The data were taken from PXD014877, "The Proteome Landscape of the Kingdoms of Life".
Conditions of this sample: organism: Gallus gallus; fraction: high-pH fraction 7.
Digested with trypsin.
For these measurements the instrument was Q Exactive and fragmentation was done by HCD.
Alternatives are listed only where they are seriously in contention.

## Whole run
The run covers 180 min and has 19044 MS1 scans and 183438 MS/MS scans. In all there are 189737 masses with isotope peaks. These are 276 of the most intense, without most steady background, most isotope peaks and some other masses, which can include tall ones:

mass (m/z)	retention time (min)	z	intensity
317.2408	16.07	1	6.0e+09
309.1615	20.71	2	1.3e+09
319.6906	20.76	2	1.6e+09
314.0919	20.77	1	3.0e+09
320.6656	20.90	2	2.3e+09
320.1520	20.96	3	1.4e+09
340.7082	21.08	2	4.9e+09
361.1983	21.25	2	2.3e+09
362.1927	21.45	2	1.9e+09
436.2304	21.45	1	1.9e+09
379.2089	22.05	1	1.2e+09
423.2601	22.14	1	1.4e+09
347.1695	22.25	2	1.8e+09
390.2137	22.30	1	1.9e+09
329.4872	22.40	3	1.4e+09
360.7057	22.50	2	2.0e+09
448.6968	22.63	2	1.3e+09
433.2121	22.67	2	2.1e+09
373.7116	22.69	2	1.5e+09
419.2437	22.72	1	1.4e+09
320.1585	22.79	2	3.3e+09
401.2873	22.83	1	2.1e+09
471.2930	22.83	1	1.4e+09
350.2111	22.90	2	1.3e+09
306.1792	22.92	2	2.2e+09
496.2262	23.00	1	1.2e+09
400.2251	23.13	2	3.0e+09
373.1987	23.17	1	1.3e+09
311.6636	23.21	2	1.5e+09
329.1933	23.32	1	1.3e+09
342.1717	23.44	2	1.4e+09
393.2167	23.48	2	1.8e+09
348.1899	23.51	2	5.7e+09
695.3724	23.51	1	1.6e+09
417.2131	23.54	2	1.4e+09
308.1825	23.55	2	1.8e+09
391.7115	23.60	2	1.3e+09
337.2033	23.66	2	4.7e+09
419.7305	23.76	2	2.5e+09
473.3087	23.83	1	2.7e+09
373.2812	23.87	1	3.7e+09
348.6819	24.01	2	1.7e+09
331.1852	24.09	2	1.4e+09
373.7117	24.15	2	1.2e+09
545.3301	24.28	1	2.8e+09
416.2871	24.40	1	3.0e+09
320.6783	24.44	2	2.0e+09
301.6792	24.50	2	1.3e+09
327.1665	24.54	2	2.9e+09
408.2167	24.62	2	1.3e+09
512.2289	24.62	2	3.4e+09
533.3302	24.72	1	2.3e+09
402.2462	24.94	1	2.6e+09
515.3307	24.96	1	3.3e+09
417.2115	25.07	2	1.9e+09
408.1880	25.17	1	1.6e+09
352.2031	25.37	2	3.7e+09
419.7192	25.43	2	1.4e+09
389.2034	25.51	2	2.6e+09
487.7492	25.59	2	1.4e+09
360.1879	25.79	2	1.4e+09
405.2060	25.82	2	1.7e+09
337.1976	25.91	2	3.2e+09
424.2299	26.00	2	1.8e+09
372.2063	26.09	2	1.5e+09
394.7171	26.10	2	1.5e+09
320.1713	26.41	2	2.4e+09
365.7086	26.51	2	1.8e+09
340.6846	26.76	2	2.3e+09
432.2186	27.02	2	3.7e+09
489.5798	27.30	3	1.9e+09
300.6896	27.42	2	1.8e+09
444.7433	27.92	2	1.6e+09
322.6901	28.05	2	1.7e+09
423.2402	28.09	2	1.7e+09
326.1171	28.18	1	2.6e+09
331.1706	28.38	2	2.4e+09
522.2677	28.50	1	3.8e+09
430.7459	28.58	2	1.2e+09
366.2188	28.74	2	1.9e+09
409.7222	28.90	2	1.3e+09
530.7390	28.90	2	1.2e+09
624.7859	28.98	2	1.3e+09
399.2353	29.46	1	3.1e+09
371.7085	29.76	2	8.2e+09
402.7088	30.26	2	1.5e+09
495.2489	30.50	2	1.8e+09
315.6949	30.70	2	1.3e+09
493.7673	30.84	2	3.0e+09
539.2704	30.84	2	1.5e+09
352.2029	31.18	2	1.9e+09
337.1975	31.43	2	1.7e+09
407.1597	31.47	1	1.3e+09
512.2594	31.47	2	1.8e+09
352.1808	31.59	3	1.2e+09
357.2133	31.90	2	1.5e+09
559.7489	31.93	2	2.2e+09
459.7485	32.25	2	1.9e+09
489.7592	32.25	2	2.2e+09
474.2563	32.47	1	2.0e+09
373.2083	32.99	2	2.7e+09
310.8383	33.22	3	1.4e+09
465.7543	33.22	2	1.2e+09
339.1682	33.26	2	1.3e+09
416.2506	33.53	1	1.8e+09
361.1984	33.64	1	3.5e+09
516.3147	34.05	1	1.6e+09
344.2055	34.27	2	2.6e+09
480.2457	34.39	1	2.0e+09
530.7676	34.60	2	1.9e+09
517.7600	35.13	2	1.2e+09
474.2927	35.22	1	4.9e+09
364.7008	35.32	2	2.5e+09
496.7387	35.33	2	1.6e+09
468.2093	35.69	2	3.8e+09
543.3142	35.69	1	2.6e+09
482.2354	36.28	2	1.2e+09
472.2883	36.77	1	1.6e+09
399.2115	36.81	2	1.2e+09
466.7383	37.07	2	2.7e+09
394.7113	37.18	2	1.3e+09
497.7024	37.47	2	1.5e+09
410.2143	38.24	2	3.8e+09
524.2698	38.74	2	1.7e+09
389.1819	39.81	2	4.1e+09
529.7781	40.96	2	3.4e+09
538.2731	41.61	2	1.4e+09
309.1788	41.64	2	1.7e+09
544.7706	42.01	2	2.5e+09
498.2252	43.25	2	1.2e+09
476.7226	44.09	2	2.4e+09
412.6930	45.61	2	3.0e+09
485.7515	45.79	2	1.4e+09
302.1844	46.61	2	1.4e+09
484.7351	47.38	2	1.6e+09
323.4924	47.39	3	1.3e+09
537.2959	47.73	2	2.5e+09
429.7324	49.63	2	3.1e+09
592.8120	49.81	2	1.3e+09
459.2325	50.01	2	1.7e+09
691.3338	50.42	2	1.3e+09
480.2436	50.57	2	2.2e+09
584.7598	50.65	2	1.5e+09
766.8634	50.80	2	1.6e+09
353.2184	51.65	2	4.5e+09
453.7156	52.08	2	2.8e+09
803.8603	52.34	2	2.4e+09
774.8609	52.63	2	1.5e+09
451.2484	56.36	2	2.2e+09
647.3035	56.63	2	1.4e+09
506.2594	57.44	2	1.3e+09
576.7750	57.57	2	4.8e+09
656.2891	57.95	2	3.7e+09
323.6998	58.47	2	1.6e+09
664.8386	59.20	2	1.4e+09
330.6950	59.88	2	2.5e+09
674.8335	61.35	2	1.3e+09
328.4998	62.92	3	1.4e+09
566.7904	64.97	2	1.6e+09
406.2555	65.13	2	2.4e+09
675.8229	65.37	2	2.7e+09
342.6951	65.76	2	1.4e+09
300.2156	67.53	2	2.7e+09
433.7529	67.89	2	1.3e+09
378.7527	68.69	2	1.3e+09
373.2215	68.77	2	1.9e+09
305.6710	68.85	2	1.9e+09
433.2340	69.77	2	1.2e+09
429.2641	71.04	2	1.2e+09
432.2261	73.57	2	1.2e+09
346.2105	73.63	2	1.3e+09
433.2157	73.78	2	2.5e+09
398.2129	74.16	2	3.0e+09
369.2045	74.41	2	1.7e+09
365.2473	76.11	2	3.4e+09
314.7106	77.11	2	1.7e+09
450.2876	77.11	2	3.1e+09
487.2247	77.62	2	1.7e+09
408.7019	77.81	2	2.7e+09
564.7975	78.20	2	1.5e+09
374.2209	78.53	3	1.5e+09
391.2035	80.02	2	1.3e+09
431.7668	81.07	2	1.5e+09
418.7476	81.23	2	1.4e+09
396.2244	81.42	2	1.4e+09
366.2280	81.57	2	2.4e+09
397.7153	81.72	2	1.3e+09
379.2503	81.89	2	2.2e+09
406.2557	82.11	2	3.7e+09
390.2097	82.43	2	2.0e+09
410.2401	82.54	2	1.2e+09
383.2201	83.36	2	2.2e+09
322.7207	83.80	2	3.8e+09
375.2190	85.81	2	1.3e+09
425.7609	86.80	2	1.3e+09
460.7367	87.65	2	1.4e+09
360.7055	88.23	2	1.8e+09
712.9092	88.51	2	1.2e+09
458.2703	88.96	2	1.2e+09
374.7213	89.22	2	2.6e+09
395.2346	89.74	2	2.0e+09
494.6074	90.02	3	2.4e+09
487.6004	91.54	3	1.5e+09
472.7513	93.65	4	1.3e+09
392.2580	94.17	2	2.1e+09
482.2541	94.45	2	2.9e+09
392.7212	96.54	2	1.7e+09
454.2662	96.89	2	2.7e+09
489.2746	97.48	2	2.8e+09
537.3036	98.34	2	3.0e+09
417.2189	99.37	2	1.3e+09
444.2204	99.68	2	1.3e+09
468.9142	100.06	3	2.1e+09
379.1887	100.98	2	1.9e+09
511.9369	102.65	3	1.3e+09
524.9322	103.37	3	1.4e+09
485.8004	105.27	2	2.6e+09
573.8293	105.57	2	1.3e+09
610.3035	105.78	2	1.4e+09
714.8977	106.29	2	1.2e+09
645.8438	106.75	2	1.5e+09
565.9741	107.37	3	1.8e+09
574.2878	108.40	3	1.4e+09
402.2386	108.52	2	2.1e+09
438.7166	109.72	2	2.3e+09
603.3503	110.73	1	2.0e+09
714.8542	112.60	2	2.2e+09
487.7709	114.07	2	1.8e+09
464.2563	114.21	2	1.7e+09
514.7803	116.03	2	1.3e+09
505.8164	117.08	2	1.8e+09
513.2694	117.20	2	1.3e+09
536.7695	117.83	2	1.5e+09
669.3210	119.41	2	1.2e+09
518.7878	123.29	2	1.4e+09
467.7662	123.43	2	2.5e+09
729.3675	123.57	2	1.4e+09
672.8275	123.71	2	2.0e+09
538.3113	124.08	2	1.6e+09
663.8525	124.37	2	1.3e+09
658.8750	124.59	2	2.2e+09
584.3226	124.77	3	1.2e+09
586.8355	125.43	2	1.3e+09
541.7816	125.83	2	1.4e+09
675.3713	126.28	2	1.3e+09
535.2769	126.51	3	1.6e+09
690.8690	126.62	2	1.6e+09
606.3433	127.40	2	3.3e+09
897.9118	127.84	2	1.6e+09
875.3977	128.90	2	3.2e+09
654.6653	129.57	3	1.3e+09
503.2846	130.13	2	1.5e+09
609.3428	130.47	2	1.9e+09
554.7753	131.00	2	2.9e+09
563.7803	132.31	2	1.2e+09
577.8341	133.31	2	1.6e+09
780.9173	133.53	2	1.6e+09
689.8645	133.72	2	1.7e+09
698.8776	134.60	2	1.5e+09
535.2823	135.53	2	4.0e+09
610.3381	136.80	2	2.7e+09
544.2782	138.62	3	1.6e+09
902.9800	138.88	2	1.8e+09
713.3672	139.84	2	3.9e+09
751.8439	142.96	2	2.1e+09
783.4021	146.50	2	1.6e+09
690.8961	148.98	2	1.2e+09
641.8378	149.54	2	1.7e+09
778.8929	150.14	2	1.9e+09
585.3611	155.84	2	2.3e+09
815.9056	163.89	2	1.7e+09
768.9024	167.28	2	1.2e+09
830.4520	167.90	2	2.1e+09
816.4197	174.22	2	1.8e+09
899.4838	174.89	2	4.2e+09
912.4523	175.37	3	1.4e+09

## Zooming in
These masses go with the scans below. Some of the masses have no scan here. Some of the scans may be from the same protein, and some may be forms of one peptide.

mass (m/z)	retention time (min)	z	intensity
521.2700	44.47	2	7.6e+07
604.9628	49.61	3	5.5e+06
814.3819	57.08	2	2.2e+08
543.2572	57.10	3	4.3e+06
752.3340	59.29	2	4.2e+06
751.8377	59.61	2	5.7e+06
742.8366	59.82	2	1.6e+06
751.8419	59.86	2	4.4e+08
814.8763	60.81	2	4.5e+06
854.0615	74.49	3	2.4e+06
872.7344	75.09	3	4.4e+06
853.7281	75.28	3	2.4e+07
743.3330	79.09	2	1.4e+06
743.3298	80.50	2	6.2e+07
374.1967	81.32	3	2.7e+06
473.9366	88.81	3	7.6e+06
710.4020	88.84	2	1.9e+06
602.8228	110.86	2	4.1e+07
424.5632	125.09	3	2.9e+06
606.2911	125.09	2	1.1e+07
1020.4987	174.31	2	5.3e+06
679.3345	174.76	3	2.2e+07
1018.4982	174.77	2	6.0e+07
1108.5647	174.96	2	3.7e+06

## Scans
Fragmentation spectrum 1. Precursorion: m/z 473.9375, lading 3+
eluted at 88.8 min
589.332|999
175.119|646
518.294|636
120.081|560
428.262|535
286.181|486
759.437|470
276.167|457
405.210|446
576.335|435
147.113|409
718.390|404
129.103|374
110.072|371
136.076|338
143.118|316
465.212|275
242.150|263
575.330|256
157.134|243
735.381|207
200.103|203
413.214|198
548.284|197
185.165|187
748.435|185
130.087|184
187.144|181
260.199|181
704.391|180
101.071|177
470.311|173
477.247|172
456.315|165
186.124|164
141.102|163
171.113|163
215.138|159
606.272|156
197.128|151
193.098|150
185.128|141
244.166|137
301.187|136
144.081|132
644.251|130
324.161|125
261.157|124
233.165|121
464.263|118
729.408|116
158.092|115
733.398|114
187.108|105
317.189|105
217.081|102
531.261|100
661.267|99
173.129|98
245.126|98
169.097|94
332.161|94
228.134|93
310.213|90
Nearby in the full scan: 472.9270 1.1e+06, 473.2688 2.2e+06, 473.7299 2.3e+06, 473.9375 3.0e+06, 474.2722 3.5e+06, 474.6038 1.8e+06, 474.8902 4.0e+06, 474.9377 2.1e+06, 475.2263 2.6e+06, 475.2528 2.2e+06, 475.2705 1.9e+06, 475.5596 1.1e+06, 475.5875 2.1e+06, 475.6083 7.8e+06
Peak identities: y(1) +R = 175.12, y(2) +T = 276.17, y(3) +E = 405.21, y(4) +L = 518.29, y(5) +A = 589.33, y(7) +GI = 759.44, b(3) +YK[Carbamidomethyl]Q = 477.25, b(4) +A = 548.28, b(6) +IG = 718.39, y(1)-NH3 = 158.09, b(2)-NH3 = 332.16, b(4)-NH3 = 531.26, internal-AIG = 242.15, imm. Q = 101.07, imm. Y = 136.08
Top hit: YK[Carbamidomethyl]QAIGIALETR
Conf.: 0.40
Other candidates: [Carbamidomethyl]-YKQAIGIALETR, probability 0.30
Source protein: 26S proteasome non-ATPase regulatory subunit 1 (PSMD1, Q5F418), if the peptide is right

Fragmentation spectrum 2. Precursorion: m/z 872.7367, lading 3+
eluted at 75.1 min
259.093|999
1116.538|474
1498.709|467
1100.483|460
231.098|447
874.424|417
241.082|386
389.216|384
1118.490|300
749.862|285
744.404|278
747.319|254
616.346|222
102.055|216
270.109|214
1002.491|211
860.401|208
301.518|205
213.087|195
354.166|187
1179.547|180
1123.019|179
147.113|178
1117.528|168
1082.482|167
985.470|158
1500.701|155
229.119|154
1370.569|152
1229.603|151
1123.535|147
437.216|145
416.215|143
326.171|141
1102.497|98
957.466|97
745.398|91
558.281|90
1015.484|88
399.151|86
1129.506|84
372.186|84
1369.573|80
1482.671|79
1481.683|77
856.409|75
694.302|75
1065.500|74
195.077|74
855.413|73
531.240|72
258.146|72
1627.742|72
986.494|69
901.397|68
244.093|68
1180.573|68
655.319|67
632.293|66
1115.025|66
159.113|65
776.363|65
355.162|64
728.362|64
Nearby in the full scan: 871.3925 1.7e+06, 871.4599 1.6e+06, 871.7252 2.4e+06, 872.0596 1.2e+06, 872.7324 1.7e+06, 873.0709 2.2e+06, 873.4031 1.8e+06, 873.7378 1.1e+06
Peak identities: y(1) +K = 147.11, y(3) +NQ = 389.22, y(5) +NL = 616.35, y(6) +Q = 744.40, y(8) +EE = 1002.49, y(9) +N = 1116.54, y(10) +L = 1229.60, y(13) +PGD = 1498.71, y(13)^2 = 749.86, y(14) +E = 1627.74, y(16)^2 +TK[Carbamidomethyl] = 957.47, y(18)^2 +TD = 1065.50, y(19)^2 +D = 1123.02, y(20)^2 +I = 1179.55, b(2) +EE = 259.09, b(9) = 1118.49, b(12)^2 +PGD = 694.30, y(2)-NH3 = 258.15, y(3)-NH3 = 372.19, y(7)-NH3 = 856.41, y(8)-NH3 = 985.47, y(13)-NH3 = 1481.68, b(2)-H2O = 241.08, b(3)-H2O = 354.17, b(9)-H2O = 1100.48, b(12)-H2O = 1369.57, b(12)-NH3 = 1370.57, b(13)-H2O = 1482.67, a(1) = 102.06, a(2) = 231.10, internal-ID = 229.12, internal-NE = 244.09, internal-PGD = 270.11, internal-EPGD = 399.15, internal-TK[Carbamidomethyl]E = 416.22, internal-DTK[Carbamidomethyl]E = 531.24
Top hit: EEIDTDTK[Carbamidomethyl]EPGDLNEEQNLNQK
Conf.: 0.70
Source protein: Motile sperm domain containing 2 (MOSPD2, A0A8V0X9A6), if the peptide is right

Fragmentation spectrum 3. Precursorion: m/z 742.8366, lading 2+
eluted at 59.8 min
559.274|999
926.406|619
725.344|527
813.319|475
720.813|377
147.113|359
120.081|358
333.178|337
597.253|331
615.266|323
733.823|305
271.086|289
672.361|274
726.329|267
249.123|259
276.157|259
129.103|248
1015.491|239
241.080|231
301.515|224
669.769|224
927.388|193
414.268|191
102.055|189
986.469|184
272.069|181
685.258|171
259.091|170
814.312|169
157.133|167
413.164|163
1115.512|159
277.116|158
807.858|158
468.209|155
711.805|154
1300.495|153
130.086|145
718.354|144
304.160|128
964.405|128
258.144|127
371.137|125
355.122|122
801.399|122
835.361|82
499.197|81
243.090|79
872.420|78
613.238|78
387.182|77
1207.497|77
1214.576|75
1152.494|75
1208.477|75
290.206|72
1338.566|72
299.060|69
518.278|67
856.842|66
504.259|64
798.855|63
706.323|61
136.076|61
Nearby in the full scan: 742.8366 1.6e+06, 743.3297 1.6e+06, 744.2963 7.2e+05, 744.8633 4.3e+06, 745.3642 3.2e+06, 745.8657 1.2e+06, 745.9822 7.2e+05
Peak identities: no assignments
Top hit: unidentified

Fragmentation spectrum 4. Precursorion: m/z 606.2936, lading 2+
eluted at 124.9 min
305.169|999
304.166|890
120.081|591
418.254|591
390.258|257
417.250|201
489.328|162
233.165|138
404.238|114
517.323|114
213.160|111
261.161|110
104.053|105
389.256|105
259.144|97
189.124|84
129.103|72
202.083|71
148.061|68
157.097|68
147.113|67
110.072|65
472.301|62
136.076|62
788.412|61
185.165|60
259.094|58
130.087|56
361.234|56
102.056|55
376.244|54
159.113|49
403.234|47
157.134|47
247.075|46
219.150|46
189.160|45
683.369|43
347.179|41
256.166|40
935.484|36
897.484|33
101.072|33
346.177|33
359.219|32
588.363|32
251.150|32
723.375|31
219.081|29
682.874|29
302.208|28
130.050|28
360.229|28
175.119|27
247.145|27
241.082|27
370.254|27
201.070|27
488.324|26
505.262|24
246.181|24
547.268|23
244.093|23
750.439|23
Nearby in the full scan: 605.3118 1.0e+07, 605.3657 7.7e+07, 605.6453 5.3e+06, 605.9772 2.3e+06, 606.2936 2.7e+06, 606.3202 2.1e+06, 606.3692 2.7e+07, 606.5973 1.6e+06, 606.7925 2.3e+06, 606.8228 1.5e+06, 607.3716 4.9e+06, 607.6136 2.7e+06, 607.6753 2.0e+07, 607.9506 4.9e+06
Peak identities: y(1) +E = 148.06, b(2) +VF = 247.15, b(4) +YH = 547.27, b(7) +LGA = 788.41, b(8) +F = 935.48, y(1)-H2O = 130.05, y(2)-H2O = 259.09, a(2) = 219.15, imm. E = 102.06, imm. H = 110.07, imm. F = 120.08, imm. Y = 136.08
Top hit: VFYHLGAFEE
Conf.: 0.60
Source protein: 26S proteasome non-ATPase regulatory subunit 1 (PSMD1, Q5F418), if the peptide is right

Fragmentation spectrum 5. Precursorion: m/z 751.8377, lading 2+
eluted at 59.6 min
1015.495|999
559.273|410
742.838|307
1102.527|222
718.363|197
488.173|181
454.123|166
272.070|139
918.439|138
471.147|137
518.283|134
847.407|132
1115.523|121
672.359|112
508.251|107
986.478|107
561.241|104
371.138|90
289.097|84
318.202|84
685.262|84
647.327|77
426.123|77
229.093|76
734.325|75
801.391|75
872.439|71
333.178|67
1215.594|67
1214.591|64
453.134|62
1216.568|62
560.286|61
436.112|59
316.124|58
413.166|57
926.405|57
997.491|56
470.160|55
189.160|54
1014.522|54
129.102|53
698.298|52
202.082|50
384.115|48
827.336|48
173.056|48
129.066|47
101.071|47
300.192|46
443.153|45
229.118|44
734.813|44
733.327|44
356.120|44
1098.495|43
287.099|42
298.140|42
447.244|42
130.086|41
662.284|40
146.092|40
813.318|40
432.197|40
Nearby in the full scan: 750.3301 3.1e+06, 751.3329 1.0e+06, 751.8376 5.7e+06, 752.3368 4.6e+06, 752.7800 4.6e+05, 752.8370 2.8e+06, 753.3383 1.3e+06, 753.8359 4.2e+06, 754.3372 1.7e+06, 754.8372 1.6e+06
Peak identities: y(3) +GEK = 333.18, y(5) +PE = 559.27, y(6) +L = 672.36, y(8) +AE = 872.44, y(9) +N = 986.48, y(10) +E = 1115.52, y(11) +V = 1214.59, b(2) +QC[Carbamidomethyl] = 289.10, y(1)-H2O = 129.10, y(1)-NH3 = 130.09, y(10)-NH3 = 1098.50, b(2)-NH3 = 272.07, b(3)-NH3 = 371.14, b(6)-NH3 = 685.26, b(7)-H2O = 813.32, b(8)-H2O = 926.41, a(1) = 101.07, parent-H2O^2 = 742.84, internal-PEGE = 413.17, y(11)+i = 1215.59
Top hit: QC[Carbamidomethyl]VENAELPEGEK
Conf.: 0.90
Source protein: 26S proteasome non-ATPase regulatory subunit 1 (PSMD1, Q5F418)

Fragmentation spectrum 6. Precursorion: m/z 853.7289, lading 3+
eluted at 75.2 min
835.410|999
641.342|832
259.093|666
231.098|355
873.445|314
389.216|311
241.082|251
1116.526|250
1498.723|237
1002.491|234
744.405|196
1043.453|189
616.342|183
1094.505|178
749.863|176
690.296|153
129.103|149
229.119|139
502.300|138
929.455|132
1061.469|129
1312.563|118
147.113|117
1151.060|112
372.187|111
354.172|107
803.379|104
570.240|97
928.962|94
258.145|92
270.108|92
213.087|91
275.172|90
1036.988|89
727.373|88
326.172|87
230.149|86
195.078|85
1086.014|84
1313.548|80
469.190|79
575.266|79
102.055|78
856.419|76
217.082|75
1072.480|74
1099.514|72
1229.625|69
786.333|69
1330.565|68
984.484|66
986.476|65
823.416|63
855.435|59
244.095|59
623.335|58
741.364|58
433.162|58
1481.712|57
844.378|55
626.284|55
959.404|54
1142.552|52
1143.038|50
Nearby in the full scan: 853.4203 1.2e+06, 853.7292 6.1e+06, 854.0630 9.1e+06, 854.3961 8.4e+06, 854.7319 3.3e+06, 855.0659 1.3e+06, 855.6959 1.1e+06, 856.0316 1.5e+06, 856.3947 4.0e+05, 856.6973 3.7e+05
Peak identities: y(1) +K = 147.11, y(2) +Q = 275.17, y(3) +N = 389.22, y(4) +L = 502.30, y(5) +N = 616.34, y(6) +Q = 744.41, y(7) +E = 873.45, y(8) +E = 1002.49, y(9) +N = 1116.53, y(10) +L = 1229.63, y(13) +PGD = 1498.72, y(13)^2 = 749.86, y(16)^2 +TKE = 928.96, y(17)^2 +D = 986.48, y(18)^2 +T = 1036.99, y(19)^2 +D = 1094.51, y(20)^2 +I = 1151.06, b(2) +EE = 259.09, b(9) = 1061.47, b(12) +PGD = 1330.57, y(1)-H2O = 129.10, y(2)-NH3 = 258.15, y(3)-NH3 = 372.19, y(6)-NH3 = 727.37, y(7)-H2O = 855.44, y(7)-NH3 = 856.42, y(8)-H2O = 984.48, y(9)-NH3 = 1099.51, y(13)-NH3 = 1481.71, y(20)-NH3^2 = 1142.55, b(2)-H2O = 241.08, b(3)-H2O = 354.17, b(4)-H2O = 469.19, b(5)-H2O = 570.24, b(9)-H2O = 1043.45, b(12)-H2O = 1312.56, b(12)-NH3 = 1313.55, a(1) = 102.06, a(2) = 231.10, internal-DT = 217.08, internal-ID = 229.12, internal-TK = 230.15, internal-NE = 244.10, internal-PGD = 270.11, internal-PGDLNE = 626.28
Top hit: EEIDTDTKEPGDLNEEQNLNQK
Conf.: 0.99
Source protein: Motile sperm domain containing 2 (MOSPD2, A0A8V0X9A6)

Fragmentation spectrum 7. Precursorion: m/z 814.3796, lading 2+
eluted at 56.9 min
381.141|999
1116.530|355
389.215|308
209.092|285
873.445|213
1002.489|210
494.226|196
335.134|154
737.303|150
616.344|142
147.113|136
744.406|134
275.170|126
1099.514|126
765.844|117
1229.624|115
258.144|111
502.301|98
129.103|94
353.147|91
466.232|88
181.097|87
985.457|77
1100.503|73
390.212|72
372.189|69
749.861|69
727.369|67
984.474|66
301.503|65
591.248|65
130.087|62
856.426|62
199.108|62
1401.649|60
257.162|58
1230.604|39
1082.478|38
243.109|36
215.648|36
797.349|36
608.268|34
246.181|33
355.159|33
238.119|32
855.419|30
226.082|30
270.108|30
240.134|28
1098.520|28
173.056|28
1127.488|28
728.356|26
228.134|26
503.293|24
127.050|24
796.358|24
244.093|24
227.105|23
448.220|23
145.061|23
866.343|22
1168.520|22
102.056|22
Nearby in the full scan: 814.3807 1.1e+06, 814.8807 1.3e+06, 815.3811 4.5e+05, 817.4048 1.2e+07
Relative to scan 6, the neutral mass is about 931.42 Da lighter. The peaks in common include that scan's y(4), y(5), y(6), y(7), y(8), y(9), y(10) and y(13)^2.
Peak identities: y(1) +K = 147.11, y(2) +Q = 275.17, y(3) +N = 389.22, y(4) +L = 502.30, y(5) +N = 616.34, y(6) +Q = 744.41, y(7) +E = 873.45, y(8) +E = 1002.49, y(9) +N = 1116.53, y(10) +L = 1229.62, y(12) +GD = 1401.65, y(13)^2 +P = 749.86, b(2) +EP = 227.11, y(1)-H2O = 129.10, y(1)-NH3 = 130.09, y(2)-H2O = 257.16, y(2)-NH3 = 258.14, y(3)-NH3 = 372.19, y(6)-NH3 = 727.37, y(7)-NH3 = 856.43, y(8)-H2O = 984.47, y(8)-NH3 = 985.46, y(9)-H2O = 1098.52, y(9)-NH3 = 1099.51, b(2)-H2O = 209.09, b(4)-H2O = 381.14, b(5)-H2O = 494.23, b(6)-H2O = 608.27, b(7)-H2O = 737.30, b(8)-H2O = 866.34, a(1) = 102.06, a(2) = 199.11, internal-GD-CO = 145.06, internal-GD = 173.06, internal-NE-H2O = 226.08, internal-LN = 228.13, internal-QN = 243.11, internal-NE = 244.09, internal-PGD = 270.11
Top hit: EPGDLNEEQNLNQK
Conf.: 0.99
Source protein: Motile sperm domain containing 2 (MOSPD2, A0A8V0X9A6)

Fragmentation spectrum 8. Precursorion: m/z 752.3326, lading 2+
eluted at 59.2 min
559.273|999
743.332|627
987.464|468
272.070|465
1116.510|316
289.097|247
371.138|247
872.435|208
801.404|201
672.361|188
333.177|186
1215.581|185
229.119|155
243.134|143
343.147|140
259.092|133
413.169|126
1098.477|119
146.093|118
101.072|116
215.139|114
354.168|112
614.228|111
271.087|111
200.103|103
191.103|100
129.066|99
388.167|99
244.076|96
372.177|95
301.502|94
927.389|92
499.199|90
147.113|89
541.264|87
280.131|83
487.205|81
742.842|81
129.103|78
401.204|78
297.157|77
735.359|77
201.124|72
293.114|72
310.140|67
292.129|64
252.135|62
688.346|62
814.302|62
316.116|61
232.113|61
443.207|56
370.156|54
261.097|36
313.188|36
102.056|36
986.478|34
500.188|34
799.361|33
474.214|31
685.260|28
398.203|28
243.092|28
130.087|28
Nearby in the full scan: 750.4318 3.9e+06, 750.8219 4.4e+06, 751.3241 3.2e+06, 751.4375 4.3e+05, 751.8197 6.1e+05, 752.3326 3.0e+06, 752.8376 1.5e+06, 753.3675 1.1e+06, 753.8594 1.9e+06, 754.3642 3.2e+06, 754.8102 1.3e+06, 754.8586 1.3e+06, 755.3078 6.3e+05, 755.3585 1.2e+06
Against scan 5, this peptide measures about 0.99 Da heavier. Shared peaks include that scan's b(2), y(3), y(5), y(6) and y(8). Shifted by that mass: that scan's y(9) to 987.46, y(10) to 1116.51, y(11) to 1215.58.
Peak identities: y(1) +K = 147.11, y(3) +GE = 333.18, y(5) +PE = 559.27, y(6) +L = 672.36, y(7) +E = 801.40, y(7)^2 = 401.20, y(8) +A = 872.44, y(9) +N[Deamidated] = 987.46, y(10) +E = 1116.51, y(11) +V = 1215.58, b(2) +QC[Carbamidomethyl] = 289.10, b(3) +V = 388.17, y(1)-H2O = 129.10, y(1)-NH3 = 130.09, y(5)-H2O = 541.26, b(2)-H2O = 271.09, b(2)-NH3 = 272.07, b(3)-H2O = 370.16, b(3)-NH3 = 371.14, b(4)-H2O = 499.20, b(4)-NH3 = 500.19, b(5)-H2O = 614.23, b(6)-H2O = 685.26, b(7)-H2O = 814.30, b(8)-H2O = 927.39, a(1) = 101.07, parent-H2O^2 = 743.33, internal-VE-CO = 201.12, internal-EL-CO = 215.14, internal-VE = 229.12, internal-EL = 243.13, internal-EN[Deamidated]A = 316.12, internal-PEGE = 413.17, imm. E = 102.06
Top hit: QC[Carbamidomethyl]VEN[Deamidated]AELPEGEK
Conf.: 0.99
Source protein: 26S proteasome non-ATPase regulatory subunit 1 (PSMD1, Q5F418)

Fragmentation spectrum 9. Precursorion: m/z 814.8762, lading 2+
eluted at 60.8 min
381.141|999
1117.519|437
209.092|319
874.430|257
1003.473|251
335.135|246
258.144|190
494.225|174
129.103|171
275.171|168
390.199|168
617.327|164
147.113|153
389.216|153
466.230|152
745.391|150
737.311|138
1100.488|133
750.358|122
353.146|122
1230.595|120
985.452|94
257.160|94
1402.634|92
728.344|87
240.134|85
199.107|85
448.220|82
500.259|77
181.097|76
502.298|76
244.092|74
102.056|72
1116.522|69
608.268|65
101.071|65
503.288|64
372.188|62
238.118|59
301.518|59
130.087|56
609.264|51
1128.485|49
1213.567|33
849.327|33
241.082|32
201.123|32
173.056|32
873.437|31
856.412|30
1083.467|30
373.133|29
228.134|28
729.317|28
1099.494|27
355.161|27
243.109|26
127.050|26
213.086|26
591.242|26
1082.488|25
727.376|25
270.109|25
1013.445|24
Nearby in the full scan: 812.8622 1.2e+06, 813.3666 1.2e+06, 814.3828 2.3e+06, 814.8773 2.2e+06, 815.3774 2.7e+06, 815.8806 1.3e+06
Compared with scan 7, the neutral mass is about 0.99 Da heavier. Recurring here: that scan's y(1) and y(2). Shifted by that mass: that scan's y(3) to 390.20, y(4) to 503.29, y(5) to 617.33, y(6) to 745.39, y(7) to 874.43.
Peak identities: y(1) +K = 147.11, y(2) +Q = 275.17, y(3) +N[Deamidated] = 390.20, y(4) +L = 503.29, y(5) +N = 617.33, y(6) +Q = 745.39, y(7) +E = 874.43, y(8) +E = 1003.47, y(9) +N = 1117.52, y(10) +L = 1230.60, y(12) +GD = 1402.63, y(13)^2 +P = 750.36, y(1)-H2O = 129.10, y(1)-NH3 = 130.09, y(2)-H2O = 257.16, y(2)-NH3 = 258.14, y(3)-H2O = 372.19, y(7)-H2O = 856.41, y(8)-H2O = 985.45, y(9)-H2O = 1099.49, y(9)-NH3 = 1100.49, y(10)-NH3 = 1213.57, b(2)-H2O = 209.09, b(4)-H2O = 381.14, b(5)-H2O = 494.23, b(6)-H2O = 608.27, b(6)-NH3 = 609.26, b(7)-H2O = 737.31, a(1) = 102.06, a(2) = 199.11, internal-GD = 173.06, internal-LN = 228.13, internal-QN = 243.11, internal-NE = 244.09, internal-PGD = 270.11, imm. Q = 101.07
Top hit: EPGDLNEEQNLN[Deamidated]QK
Conf.: 0.60
Other candidates: EPGDLNEEQN[Deamidated]LNQK, probability 0.35
Source protein: Motile sperm domain containing 2 (MOSPD2, A0A8V0X9A6)

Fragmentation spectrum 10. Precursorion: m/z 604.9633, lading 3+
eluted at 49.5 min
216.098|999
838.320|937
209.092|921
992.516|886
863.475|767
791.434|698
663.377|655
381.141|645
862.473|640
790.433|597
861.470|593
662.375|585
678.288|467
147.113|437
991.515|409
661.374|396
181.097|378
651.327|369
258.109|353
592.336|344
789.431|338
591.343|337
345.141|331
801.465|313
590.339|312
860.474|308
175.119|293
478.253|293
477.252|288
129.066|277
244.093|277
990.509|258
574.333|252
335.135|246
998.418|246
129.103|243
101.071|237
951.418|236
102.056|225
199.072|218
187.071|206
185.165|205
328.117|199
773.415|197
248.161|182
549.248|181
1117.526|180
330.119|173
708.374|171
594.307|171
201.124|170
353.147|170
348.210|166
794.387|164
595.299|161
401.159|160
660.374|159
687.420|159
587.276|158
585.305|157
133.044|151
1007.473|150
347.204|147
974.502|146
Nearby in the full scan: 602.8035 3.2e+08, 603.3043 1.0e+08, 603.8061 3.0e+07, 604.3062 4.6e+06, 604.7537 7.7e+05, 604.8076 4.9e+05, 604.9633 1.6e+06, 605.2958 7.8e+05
Peak identities: y(1) +K = 147.11, y(4) +NQK[Carbamidomethyl] = 574.33, y(5) +L = 687.42, y(6) +N = 801.47, y(9)^2 +EEQ = 594.31, y(10)^2 +N = 651.33, y(1)-H2O = 129.10, y(9)-H2O^2 = 585.31, b(2)-H2O = 209.09, b(4)-H2O = 381.14, a(1) = 102.06, imm. Q = 101.07
Top hit: EPGDLNEEQNLNQK[Carbamidomethyl]K
Conf.: 0.40
Source protein: Motile sperm domain containing 2 (MOSPD2, A0A8V0X9A6), if the peptide is right

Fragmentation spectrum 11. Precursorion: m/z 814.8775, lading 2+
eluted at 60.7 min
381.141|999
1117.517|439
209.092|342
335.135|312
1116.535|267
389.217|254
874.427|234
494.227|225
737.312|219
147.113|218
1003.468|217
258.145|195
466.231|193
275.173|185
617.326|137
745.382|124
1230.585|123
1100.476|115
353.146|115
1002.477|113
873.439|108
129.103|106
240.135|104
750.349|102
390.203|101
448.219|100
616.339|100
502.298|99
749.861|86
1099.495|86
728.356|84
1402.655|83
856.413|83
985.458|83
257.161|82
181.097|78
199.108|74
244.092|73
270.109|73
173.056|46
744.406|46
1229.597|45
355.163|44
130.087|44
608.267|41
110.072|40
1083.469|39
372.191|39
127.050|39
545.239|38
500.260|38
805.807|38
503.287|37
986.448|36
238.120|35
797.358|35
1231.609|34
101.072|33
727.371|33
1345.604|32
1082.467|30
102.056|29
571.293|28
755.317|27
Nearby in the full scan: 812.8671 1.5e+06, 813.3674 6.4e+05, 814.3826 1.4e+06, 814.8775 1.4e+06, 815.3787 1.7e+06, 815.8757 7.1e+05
Compared with scan 7, this peptide measures about 1.00 Da heavier. Shared peaks include that scan's y(1), y(2), y(3) and y(4). Shifted by that mass: scan 7's y(5) to 617.33, y(7) to 874.43, y(8) to 1003.47, y(9) to 1117.52, y(12) to 1402.66.
Peak identities: y(1) +K = 147.11, y(2) +Q = 275.17, y(3) +N = 389.22, y(4) +L = 502.30, y(5) +N[Deamidated] = 617.33, y(6) +Q = 745.38, y(7) +E = 874.43, y(8) +E = 1003.47, y(9) +N = 1117.52, y(10) +L = 1230.59, y(11) +D = 1345.60, y(12) +G = 1402.66, y(13)^2 +P = 750.35, b(7) = 755.32, y(1)-H2O = 129.10, y(1)-NH3 = 130.09, y(2)-H2O = 257.16, y(2)-NH3 = 258.15, y(3)-NH3 = 372.19, y(6)-NH3 = 728.36, y(7)-H2O = 856.41, y(8)-H2O = 985.46, y(8)-NH3 = 986.45, y(9)-H2O = 1099.50, y(9)-NH3 = 1100.48, b(2)-H2O = 209.09, b(4)-H2O = 381.14, b(5)-H2O = 494.23, b(6)-H2O = 608.27, b(7)-H2O = 737.31, a(1) = 102.06, a(2) = 199.11, internal-GD = 173.06, internal-NE = 244.09, internal-PGD = 270.11, imm. Q = 101.07
Top hit: EPGDLNEEQN[Deamidated]LNQK
Conf.: 0.60
Other candidates: EPGDLNEEQNLN[Deamidated]QK, probability 0.30; EPGDLNEEQ[Deamidated]NLNQK, probability 0.05
Source protein: Motile sperm domain containing 2 (MOSPD2, A0A8V0X9A6)

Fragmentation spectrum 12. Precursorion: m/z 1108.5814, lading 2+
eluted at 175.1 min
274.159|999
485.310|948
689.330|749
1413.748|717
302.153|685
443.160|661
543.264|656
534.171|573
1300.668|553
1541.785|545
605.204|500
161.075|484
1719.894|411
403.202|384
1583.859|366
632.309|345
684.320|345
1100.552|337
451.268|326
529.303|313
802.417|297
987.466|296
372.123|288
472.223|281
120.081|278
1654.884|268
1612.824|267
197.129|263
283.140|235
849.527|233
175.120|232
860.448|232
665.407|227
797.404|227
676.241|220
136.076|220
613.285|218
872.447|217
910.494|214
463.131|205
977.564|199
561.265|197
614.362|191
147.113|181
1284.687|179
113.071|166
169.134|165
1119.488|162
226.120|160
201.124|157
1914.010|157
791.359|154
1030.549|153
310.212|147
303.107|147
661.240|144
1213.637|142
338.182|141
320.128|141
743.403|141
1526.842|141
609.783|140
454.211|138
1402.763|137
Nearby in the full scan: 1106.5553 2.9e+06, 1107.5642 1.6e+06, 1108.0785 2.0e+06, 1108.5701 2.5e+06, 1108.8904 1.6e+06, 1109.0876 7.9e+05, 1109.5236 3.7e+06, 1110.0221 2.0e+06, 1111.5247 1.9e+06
Peak identities: y(1) +K = 147.11, y(4) +PQL = 485.31, y(5) +E = 614.36, y(6) +E = 743.40, y(7) +E = 872.45, y(8) +D = 987.47, y(9) +L = 1100.55, y(10) +L = 1213.64, y(11) +S = 1300.67, y(12) +I = 1413.75, y(13) +I = 1526.84, y(14) +G = 1583.86, y(15) +A = 1654.88, y(18) +TSA = 1914.01
Top hit: [Acetyl]-M[Oxidation]ITSAAGIISLLDEEEPQLK
Conf.: 0.90
Source protein: 26S proteasome non-ATPase regulatory subunit 1 (PSMD1, Q5F418)

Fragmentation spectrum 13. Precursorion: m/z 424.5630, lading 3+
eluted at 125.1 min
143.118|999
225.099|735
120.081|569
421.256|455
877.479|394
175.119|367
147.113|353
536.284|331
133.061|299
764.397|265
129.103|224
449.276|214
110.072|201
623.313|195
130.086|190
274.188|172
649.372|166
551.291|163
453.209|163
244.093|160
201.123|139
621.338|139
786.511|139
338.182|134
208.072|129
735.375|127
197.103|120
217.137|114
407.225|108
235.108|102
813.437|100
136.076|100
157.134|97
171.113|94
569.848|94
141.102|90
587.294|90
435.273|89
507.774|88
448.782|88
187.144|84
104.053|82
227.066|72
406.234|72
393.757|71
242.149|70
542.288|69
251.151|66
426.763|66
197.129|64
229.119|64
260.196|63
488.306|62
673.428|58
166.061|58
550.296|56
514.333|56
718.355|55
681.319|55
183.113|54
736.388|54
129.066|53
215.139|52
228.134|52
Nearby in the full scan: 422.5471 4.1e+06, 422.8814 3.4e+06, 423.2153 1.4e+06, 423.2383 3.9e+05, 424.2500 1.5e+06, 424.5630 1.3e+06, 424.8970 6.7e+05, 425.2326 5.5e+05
Peak identities: y(1) +R = 175.12, y(2) +V = 274.19, y(3) +F = 421.26, y(4) +D = 536.28, y(5) +L = 649.37, y(6) +D = 764.40, y(7) +I = 877.48, y(8)^2 +H = 507.77, y(9)^2 +S = 551.29, b(2) +GI = 171.11, b(6) = 623.31, y(9)-H2O^2 = 542.29, a(2) = 143.12, internal-IS-H2O = 183.11, internal-SH-CO = 197.10, internal-IS = 201.12, internal-SH = 225.10, internal-ID = 229.12, internal-HI = 251.15, internal-ISH = 338.18, internal-SHID = 453.21, imm. H = 110.07, imm. F = 120.08
Top hit: GISHIDLDFVR
Conf.: 0.99
Source protein: Motile sperm domain containing 2 (MOSPD2, A0A8V0X9A6)

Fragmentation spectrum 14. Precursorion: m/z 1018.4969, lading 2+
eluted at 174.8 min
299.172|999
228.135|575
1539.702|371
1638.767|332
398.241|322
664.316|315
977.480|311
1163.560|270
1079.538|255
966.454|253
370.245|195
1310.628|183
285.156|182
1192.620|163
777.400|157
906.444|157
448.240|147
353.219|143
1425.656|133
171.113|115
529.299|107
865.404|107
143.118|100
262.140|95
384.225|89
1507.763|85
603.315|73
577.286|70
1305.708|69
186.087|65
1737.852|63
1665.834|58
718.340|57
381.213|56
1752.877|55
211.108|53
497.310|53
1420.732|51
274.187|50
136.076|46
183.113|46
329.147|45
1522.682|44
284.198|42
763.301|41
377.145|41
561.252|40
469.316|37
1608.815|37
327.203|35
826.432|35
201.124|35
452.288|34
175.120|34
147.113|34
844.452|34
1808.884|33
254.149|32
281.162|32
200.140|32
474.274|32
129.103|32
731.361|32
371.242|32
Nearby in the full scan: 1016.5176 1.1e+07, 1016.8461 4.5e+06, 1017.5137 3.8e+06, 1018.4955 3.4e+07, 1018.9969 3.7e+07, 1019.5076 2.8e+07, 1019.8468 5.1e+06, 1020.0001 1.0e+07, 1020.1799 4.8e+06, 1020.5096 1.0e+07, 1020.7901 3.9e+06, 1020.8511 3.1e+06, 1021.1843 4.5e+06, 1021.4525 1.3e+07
Peak identities: y(1) +K = 147.11, y(2) +D = 262.14, y(4) +SV = 448.24, y(5) +E = 577.29, y(6) +S = 664.32, y(7) +I = 777.40, y(8) +E = 906.44, y(9) +A = 977.48, y(10) +W = 1163.56, y(11) +F = 1310.63, y(12) +D = 1425.66, y(13) +N = 1539.70, y(14) +V = 1638.77, y(16) +AV = 1808.88, b(2) +LN = 228.14, b(3) +A = 299.17, b(4) +V = 398.24, b(5) +V = 497.31, y(1)-H2O = 129.10, y(13)-NH3 = 1522.68, b(2)-NH3 = 211.11, b(3)-H2O = 281.16, b(4)-NH3 = 381.21, a(2) = 200.14, a(4) = 370.25, a(5) = 469.32, internal-AV-CO = 143.12, internal-AV = 171.11, internal-IS-H2O = 183.11, internal-NA = 186.09, internal-IS = 201.12, internal-NAV = 285.16, internal-VND = 329.15, internal-NDF = 377.15, internal-NAVV = 384.23
Top hit: LNAVVNDFWAEISESVDK
Conf.: 0.90
Source protein: 26S proteasome non-ATPase regulatory subunit 1 (PSMD1, Q5F418)

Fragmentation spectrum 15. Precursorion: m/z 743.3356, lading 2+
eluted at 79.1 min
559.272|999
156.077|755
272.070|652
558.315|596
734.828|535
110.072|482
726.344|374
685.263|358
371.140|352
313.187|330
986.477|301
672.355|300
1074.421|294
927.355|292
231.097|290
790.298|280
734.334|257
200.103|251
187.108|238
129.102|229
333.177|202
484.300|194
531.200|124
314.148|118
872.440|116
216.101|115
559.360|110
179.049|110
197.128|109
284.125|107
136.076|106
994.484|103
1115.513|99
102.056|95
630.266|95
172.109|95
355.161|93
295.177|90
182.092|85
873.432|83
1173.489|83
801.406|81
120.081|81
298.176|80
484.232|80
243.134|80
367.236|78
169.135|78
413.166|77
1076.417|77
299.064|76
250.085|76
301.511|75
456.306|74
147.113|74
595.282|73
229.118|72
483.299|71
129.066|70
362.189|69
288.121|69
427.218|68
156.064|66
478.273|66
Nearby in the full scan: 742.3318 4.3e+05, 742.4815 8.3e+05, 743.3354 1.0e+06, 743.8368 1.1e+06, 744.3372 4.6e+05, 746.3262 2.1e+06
Against scan 5, the neutral mass is about 17.00 Da lighter. The peaks in common include scan 5's y(3), y(5), y(6), y(8), y(9) and y(10).
Peak identities: y(1) +K = 147.11, y(3) +GE = 333.18, y(5) +PE = 559.27, y(6) +L = 672.36, y(7) +E = 801.41, y(8) +A = 872.44, y(9) +N = 986.48, y(10) +E = 1115.51, b(2) +[Gln->pyro-Glu]-QC[Carbamidomethyl] = 272.07, b(3) +V = 371.14, b(6) +ENA = 685.26, y(1)-H2O = 129.10, parent-H2O^2 = 734.33, parent-NH3^2 = 734.83, internal-PEG = 284.13, internal-PEGE = 413.17, imm. E = 102.06
Top hit: [Gln->pyro-Glu]-QC[Carbamidomethyl]VENAELPEGEK
Conf.: 0.90
Source protein: 26S proteasome non-ATPase regulatory subunit 1 (PSMD1, Q5F418)

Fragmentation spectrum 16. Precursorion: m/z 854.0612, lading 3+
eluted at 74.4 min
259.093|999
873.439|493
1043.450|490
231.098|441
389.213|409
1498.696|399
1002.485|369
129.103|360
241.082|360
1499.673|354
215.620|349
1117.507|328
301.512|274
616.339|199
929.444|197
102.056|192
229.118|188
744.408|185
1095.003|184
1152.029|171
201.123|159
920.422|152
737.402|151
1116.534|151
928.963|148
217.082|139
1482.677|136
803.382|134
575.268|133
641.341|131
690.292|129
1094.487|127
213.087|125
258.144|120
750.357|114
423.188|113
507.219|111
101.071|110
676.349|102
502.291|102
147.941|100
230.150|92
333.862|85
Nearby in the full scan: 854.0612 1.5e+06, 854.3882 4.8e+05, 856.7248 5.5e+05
Peak identities: y(3) +NQK = 389.21, y(4) +L = 502.29, y(5) +N = 616.34, y(6) +Q = 744.41, y(7) +E = 873.44, y(8) +E = 1002.49, y(9) +N[Deamidated] = 1117.51, y(13) = 1499.67, y(13)^2 = 750.36, y(16)^2 +TKE = 929.44, y(19)^2 +DTD = 1095.00, b(2) +EE = 259.09, y(1)-H2O = 129.10, y(2)-NH3 = 258.14, y(13)-NH3 = 1482.68, y(16)-H2O^2 = 920.42, b(2)-H2O = 241.08, b(9)-H2O = 1043.45, a(1) = 102.06, a(2) = 231.10, internal-ID-CO = 201.12, internal-DT = 217.08, internal-ID = 229.12, internal-TK = 230.15, imm. Q = 101.07
Top hit: EEIDTDTKEPGDLN[Deamidated]EEQNLNQK
Conf.: 0.45
Other candidates: EEIDTDTKEPGDLNEEQNLNQK as its M+1 isotope, probability 0.45
Source protein: Motile sperm domain containing 2 (MOSPD2, A0A8V0X9A6)

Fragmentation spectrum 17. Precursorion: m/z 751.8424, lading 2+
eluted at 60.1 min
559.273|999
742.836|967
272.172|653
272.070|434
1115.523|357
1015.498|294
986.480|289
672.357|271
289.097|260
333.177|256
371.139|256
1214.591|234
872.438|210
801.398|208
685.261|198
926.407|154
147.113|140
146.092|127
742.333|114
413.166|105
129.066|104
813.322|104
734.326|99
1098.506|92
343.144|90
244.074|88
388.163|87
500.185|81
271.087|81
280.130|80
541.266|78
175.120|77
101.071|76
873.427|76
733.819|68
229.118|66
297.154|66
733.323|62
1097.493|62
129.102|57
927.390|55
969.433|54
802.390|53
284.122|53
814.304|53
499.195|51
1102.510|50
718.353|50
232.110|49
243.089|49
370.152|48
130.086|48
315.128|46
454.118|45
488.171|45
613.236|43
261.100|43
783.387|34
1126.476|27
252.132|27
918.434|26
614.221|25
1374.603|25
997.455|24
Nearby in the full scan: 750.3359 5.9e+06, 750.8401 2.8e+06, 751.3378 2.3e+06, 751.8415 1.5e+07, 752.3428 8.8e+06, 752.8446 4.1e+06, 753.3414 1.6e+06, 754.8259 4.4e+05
Same precursor as scan 5. The peaks in common include scan 5's b(2), y(3), y(5), y(6), y(8), y(9), y(10) and y(11).
Peak identities: y(1) +K = 147.11, y(3) +GE = 333.18, y(5) +PE = 559.27, y(6) +L = 672.36, y(7) +E = 801.40, y(8) +A = 872.44, y(9) +N = 986.48, y(10) +E = 1115.52, y(11) +V = 1214.59, b(2) +QC[Carbamidomethyl] = 289.10, b(3) +V = 388.16, y(1)-H2O = 129.10, y(1)-NH3 = 130.09, y(5)-H2O = 541.27, y(7)-H2O = 783.39, y(10)-NH3 = 1098.51, b(2)-H2O = 271.09, b(2)-NH3 = 272.07, b(3)-H2O = 370.15, b(3)-NH3 = 371.14, b(4)-H2O = 499.20, b(4)-NH3 = 500.19, b(5)-H2O = 613.24, b(5)-NH3 = 614.22, b(6)-NH3 = 685.26, b(7)-H2O = 813.32, b(7)-NH3 = 814.30, b(8)-H2O = 926.41, b(8)-NH3 = 927.39, a(1) = 101.07, a(2) = 261.10, parent-H2O^2 = 742.84, internal-VE = 229.12, internal-PEG = 284.12, internal-ENA = 315.13, internal-PEGE = 413.17
Top hit: QC[Carbamidomethyl]VENAELPEGEK
Conf.: 0.99
Source protein: 26S proteasome non-ATPase regulatory subunit 1 (PSMD1, Q5F418)

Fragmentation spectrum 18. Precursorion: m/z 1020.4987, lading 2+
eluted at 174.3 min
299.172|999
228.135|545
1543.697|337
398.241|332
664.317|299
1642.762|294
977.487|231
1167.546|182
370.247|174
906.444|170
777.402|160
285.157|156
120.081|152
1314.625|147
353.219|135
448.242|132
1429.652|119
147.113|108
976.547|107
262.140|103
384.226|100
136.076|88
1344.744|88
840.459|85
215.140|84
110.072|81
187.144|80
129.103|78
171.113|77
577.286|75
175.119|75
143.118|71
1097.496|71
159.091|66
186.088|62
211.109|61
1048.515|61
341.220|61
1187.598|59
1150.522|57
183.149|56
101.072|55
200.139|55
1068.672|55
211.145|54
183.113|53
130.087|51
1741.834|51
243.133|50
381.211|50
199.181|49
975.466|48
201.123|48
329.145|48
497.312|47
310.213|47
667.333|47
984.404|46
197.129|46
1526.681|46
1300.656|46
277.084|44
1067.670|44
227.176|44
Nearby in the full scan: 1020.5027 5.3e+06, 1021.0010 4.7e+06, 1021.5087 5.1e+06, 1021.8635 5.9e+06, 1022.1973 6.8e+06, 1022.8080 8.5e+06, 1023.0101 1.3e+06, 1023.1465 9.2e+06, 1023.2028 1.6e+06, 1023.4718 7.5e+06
Compared with scan 14, the neutral mass is about 4.00 Da heavier. Shared peaks include scan 14's y(1), y(2), y(4), y(5), y(6), y(7), y(8) and y(9). Shifted by that mass: that scan's y(10) to 1167.55, y(11) to 1314.63, y(12) to 1429.65, y(13) to 1543.70, y(14) to 1642.76.
Peak identities: y(1) +K = 147.11, y(2) +D = 262.14, y(4) +SV = 448.24, y(5) +E = 577.29, y(6) +S = 664.32, y(7) +I = 777.40, y(8) +E = 906.44, y(9) +A = 977.49, y(10) +W[Trp->Kynurenin] = 1167.55, y(11) +F = 1314.63, y(12) +D = 1429.65, y(13) +N = 1543.70, y(14) +V = 1642.76, y(15) +V = 1741.83, b(2) +LN = 228.14, b(3) +A = 299.17, b(4) +V = 398.24, b(5) +V = 497.31, y(1)-H2O = 129.10, y(1)-NH3 = 130.09, y(10)-NH3 = 1150.52, y(13)-NH3 = 1526.68, b(2)-NH3 = 211.11, b(4)-NH3 = 381.21, a(2) = 200.14, a(4) = 370.25, internal-AV-CO = 143.12, internal-AV = 171.11, internal-IS-H2O = 183.11, internal-NA = 186.09, internal-IS = 201.12, internal-EI-CO = 215.14, internal-EI = 243.13, internal-NAV = 285.16, internal-VND = 329.15, internal-NAVV = 384.23, imm. F = 120.08, imm. W = 159.09
Top hit: LNAVVNDFW[Trp->Kynurenin]AEISESVDK
Conf.: 0.90
Source protein: 26S proteasome non-ATPase regulatory subunit 1 (PSMD1, Q5F418)

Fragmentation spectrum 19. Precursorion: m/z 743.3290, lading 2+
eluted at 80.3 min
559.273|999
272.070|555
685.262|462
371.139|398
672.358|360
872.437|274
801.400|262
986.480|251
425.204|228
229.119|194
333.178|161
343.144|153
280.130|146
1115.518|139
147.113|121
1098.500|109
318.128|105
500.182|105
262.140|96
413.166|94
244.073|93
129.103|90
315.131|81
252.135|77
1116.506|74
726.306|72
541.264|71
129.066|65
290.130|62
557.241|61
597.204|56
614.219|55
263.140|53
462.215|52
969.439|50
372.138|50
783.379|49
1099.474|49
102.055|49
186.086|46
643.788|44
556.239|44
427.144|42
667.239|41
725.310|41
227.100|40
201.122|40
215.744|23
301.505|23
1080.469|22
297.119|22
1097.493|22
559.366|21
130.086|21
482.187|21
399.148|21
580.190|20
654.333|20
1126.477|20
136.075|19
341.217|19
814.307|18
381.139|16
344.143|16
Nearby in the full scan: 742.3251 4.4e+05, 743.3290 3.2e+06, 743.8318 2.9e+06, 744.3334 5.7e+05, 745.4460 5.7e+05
The same precursor as scan 15. Shared peaks include that scan's y(1), y(3), y(5), y(6), y(7), y(8), y(9) and y(10).
Peak identities: y(1) +K = 147.11, y(3) +GE = 333.18, y(4) +E = 462.22, y(5) +P = 559.27, y(6) +L = 672.36, y(7) +E = 801.40, y(8) +A = 872.44, y(9) +N = 986.48, y(10) +E = 1115.52, b(2) +[Gln->pyro-Glu]-QC[Carbamidomethyl] = 272.07, b(3) +V = 371.14, b(4) +E = 500.18, b(5) +N = 614.22, b(6) +A = 685.26, b(7) +E = 814.31, y(1)-H2O = 129.10, y(1)-NH3 = 130.09, y(5)-H2O = 541.26, y(10)-NH3 = 1098.50, b(5)-NH3 = 597.20, a(2) = 244.07, a(3) = 343.14, internal-NA = 186.09, internal-VE-CO = 201.12, internal-VE = 229.12, internal-ENA-H2O = 297.12, internal-ENA = 315.13, internal-PEGE = 413.17, imm. E = 102.06
Top hit: [Gln->pyro-Glu]-QC[Carbamidomethyl]VENAELPEGEK
Conf.: 0.99
Source protein: 26S proteasome non-ATPase regulatory subunit 1 (PSMD1, Q5F418)

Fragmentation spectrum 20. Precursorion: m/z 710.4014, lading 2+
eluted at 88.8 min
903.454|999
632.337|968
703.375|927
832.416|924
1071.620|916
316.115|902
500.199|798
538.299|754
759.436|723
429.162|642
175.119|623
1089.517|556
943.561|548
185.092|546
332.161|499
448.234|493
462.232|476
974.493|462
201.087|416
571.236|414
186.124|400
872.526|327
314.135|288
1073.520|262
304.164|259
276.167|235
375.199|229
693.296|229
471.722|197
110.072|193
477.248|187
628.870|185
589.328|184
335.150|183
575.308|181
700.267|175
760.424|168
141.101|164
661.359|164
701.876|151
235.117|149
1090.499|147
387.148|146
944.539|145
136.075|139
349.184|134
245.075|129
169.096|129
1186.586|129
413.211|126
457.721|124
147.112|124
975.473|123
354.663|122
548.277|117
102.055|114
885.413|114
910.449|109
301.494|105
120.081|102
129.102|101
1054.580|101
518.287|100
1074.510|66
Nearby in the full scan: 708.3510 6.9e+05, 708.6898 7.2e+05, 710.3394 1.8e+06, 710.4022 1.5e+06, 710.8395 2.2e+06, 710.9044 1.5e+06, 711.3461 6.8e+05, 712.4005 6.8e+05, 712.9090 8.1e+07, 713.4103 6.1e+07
Peak identities: y(1) +R = 175.12, y(2) +T = 276.17, y(4) +LE = 518.29, y(5) +A = 589.33, y(7) +GI = 759.44, y(8) +I = 872.53, y(9) +A = 943.56, y(10) +Q = 1071.62, y(11)^2 +K[Carbamidomethyl] = 628.87, b(2) +YK[Carbamidomethyl] = 349.18, b(3) +Q = 477.25, b(4) +A = 548.28, b(5) +I = 661.36, y(10)-NH3 = 1054.58, b(2)-NH3 = 332.16, parent-NH3^2 = 701.88, imm. E = 102.06, imm. Y = 136.08
Top hit: YK[Carbamidomethyl]QAIGIALETR
Conf.: 0.75
Source protein: 26S proteasome non-ATPase regulatory subunit 1 (PSMD1, Q5F418), if the peptide is right

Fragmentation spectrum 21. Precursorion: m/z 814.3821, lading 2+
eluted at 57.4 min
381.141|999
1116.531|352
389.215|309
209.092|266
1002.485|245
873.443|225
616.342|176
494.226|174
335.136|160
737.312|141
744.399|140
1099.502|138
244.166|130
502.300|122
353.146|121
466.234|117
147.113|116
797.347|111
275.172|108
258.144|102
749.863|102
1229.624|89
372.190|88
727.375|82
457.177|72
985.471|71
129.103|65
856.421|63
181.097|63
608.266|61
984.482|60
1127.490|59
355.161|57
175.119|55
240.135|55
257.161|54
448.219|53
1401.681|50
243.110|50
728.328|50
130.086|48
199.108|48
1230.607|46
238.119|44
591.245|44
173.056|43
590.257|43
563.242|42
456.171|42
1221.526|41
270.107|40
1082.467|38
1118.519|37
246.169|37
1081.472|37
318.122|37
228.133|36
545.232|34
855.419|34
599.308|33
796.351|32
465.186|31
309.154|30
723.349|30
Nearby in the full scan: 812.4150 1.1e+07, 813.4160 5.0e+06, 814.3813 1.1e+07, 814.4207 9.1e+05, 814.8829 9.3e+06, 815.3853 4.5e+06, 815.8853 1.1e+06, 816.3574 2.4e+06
Same precursor as scan 7. Shared peaks include scan 7's y(4), y(5), y(6), y(7), y(8), y(9), y(10) and y(13)^2.
Peak identities: y(1) +K = 147.11, y(2) +Q = 275.17, y(3) +N = 389.22, y(4) +L = 502.30, y(5) +N = 616.34, y(6) +Q = 744.40, y(7) +E = 873.44, y(8) +E = 1002.49, y(9) +N = 1116.53, y(10) +L = 1229.62, y(13)^2 +PGD = 749.86, y(1)-H2O = 129.10, y(1)-NH3 = 130.09, y(2)-H2O = 257.16, y(2)-NH3 = 258.14, y(3)-NH3 = 372.19, y(6)-NH3 = 727.38, y(7)-NH3 = 856.42, y(8)-H2O = 984.48, y(9)-NH3 = 1099.50, b(2)-H2O = 209.09, b(4)-H2O = 381.14, b(5)-H2O = 494.23, b(6)-H2O = 608.27, b(7)-H2O = 737.31, a(2) = 199.11, internal-GD = 173.06, internal-LN = 228.13, internal-QN = 243.11, internal-PGD = 270.11
Top hit: EPGDLNEEQNLNQK
Conf.: 0.99
Source protein: Motile sperm domain containing 2 (MOSPD2, A0A8V0X9A6)

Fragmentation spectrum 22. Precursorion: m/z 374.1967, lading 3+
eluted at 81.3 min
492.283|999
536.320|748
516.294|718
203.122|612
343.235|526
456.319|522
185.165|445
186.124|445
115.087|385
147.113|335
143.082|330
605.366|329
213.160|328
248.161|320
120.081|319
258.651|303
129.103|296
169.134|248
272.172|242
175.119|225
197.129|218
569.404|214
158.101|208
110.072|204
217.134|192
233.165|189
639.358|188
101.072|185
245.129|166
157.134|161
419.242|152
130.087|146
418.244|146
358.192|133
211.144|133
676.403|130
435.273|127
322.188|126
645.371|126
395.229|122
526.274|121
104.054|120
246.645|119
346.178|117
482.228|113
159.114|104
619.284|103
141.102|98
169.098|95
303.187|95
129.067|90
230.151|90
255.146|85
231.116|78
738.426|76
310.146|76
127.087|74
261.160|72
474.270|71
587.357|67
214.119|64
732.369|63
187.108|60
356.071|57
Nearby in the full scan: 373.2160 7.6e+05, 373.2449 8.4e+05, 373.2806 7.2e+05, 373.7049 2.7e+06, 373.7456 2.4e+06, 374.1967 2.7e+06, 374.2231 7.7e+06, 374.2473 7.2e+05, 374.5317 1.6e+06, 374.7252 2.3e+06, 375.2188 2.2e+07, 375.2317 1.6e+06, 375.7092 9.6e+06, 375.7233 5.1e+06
Peak identities: y(1) +K = 147.11, y(4) +GYD = 482.23, y(5) +H = 619.28, y(5)^2 = 310.15, y(6) +L = 732.37, b(2) +GA = 129.07, b(6) = 639.36, y(1)-H2O = 129.10, y(1)-NH3 = 130.09, a(2) = 101.07, imm. H = 110.07, imm. F = 120.08
Top hit: GALFLHGYDK
Conf.: 0.65
Source protein: Motile sperm domain containing 2 (MOSPD2, A0A8V0X9A6), if the peptide is right

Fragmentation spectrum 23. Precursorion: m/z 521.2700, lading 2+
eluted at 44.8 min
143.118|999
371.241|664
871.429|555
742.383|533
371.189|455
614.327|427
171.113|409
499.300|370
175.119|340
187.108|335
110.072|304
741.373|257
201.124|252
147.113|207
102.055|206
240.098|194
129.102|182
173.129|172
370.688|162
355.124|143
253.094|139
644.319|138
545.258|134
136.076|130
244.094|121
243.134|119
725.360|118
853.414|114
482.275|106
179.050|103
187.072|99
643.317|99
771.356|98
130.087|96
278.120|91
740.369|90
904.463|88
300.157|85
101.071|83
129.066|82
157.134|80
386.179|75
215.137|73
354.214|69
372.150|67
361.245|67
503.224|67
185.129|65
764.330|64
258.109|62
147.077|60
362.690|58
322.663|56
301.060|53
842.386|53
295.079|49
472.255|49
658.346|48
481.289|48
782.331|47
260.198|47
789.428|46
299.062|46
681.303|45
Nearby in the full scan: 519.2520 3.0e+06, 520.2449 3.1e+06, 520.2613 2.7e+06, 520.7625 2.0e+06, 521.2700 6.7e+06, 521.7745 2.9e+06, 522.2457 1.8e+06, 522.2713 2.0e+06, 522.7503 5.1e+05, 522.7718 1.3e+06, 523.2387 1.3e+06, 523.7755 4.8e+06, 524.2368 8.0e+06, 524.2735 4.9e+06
Peak identities: y(1) +K = 147.11, y(2) +L = 260.20, y(3) +T = 361.25, y(8) = 904.46, b(2) +HD = 253.09, b(7) = 782.33, y(1)-H2O = 129.10, y(1)-NH3 = 130.09, imm. H = 110.07
Top hit: HDVVDDTLK
Conf.: 0.70
Source protein: Motile sperm domain containing 2 (MOSPD2, A0A8V0X9A6), if the peptide is right

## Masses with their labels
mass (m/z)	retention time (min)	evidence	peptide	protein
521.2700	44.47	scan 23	HDVVDDTLK (uncertain)	MOSPD2, if the peptide is right
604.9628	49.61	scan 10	EPGDLNEEQNLNQK[Carbamidomethyl]K (only a guess)	MOSPD2, if the peptide is right
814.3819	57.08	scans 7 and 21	EPGDLNEEQNLNQK	MOSPD2
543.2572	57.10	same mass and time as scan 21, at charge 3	EPGDLNEEQNLNQK	MOSPD2
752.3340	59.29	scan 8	QC[Carbamidomethyl]VEN[Deamidated]AELPEGEK	PSMD1
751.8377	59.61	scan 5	QC[Carbamidomethyl]VENAELPEGEK	PSMD1
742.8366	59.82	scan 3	unlabelled	-
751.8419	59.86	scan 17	QC[Carbamidomethyl]VENAELPEGEK	PSMD1
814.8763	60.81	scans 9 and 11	EPGDLNEEQNLN[Deamidated]QK (site uncertain)	MOSPD2
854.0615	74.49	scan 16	EEIDTDTKEPGDLN[Deamidated]EEQNLNQK (uncertain)	MOSPD2
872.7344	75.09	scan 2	EEIDTDTK[Carbamidomethyl]EPGDLNEEQNLNQK (uncertain)	MOSPD2, if the peptide is right
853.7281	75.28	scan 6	EEIDTDTKEPGDLNEEQNLNQK	MOSPD2
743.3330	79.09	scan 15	[Gln->pyro-Glu]-QC[Carbamidomethyl]VENAELPEGEK	PSMD1
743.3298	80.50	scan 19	[Gln->pyro-Glu]-QC[Carbamidomethyl]VENAELPEGEK	PSMD1
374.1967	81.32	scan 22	GALFLHGYDK (uncertain)	MOSPD2, if the peptide is right
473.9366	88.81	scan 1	YK[Carbamidomethyl]QAIGIALETR (only a guess)	PSMD1, if the peptide is right
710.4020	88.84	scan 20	YK[Carbamidomethyl]QAIGIALETR (uncertain)	PSMD1, if the peptide is right
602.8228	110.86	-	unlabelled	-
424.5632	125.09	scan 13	GISHIDLDFVR	MOSPD2
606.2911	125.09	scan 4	VFYHLGAFEE (uncertain)	PSMD1, if the peptide is right
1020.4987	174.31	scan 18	LNAVVNDFW[Trp->Kynurenin]AEISESVDK	PSMD1
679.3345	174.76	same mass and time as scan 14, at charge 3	LNAVVNDFWAEISESVDK	PSMD1
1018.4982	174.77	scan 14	LNAVVNDFWAEISESVDK	PSMD1
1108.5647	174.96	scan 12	[Acetyl]-M[Oxidation]ITSAAGIISLLDEEEPQLK	PSMD1

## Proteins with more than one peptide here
- Scans 5, 8, 12, 14, 15, 17, 18 and 19: 3 peptides of 26S proteasome non-ATPase regulatory subunit 1 (PSMD1, Q5F418). These scans cover residues 1-20, 27-44 and 111-123 of its 955 residues. Scans 1, 4 and 20 may belong here too.
- Scans 6, 7, 9, 11, 13, 16 and 21: 3 peptides of Motile sperm domain containing 2 (MOSPD2, A0A8V0X9A6). These scans cover residues 199-209 and 313-334 of its 563 residues. Scans 2, 10, 22 and 23 may belong here too.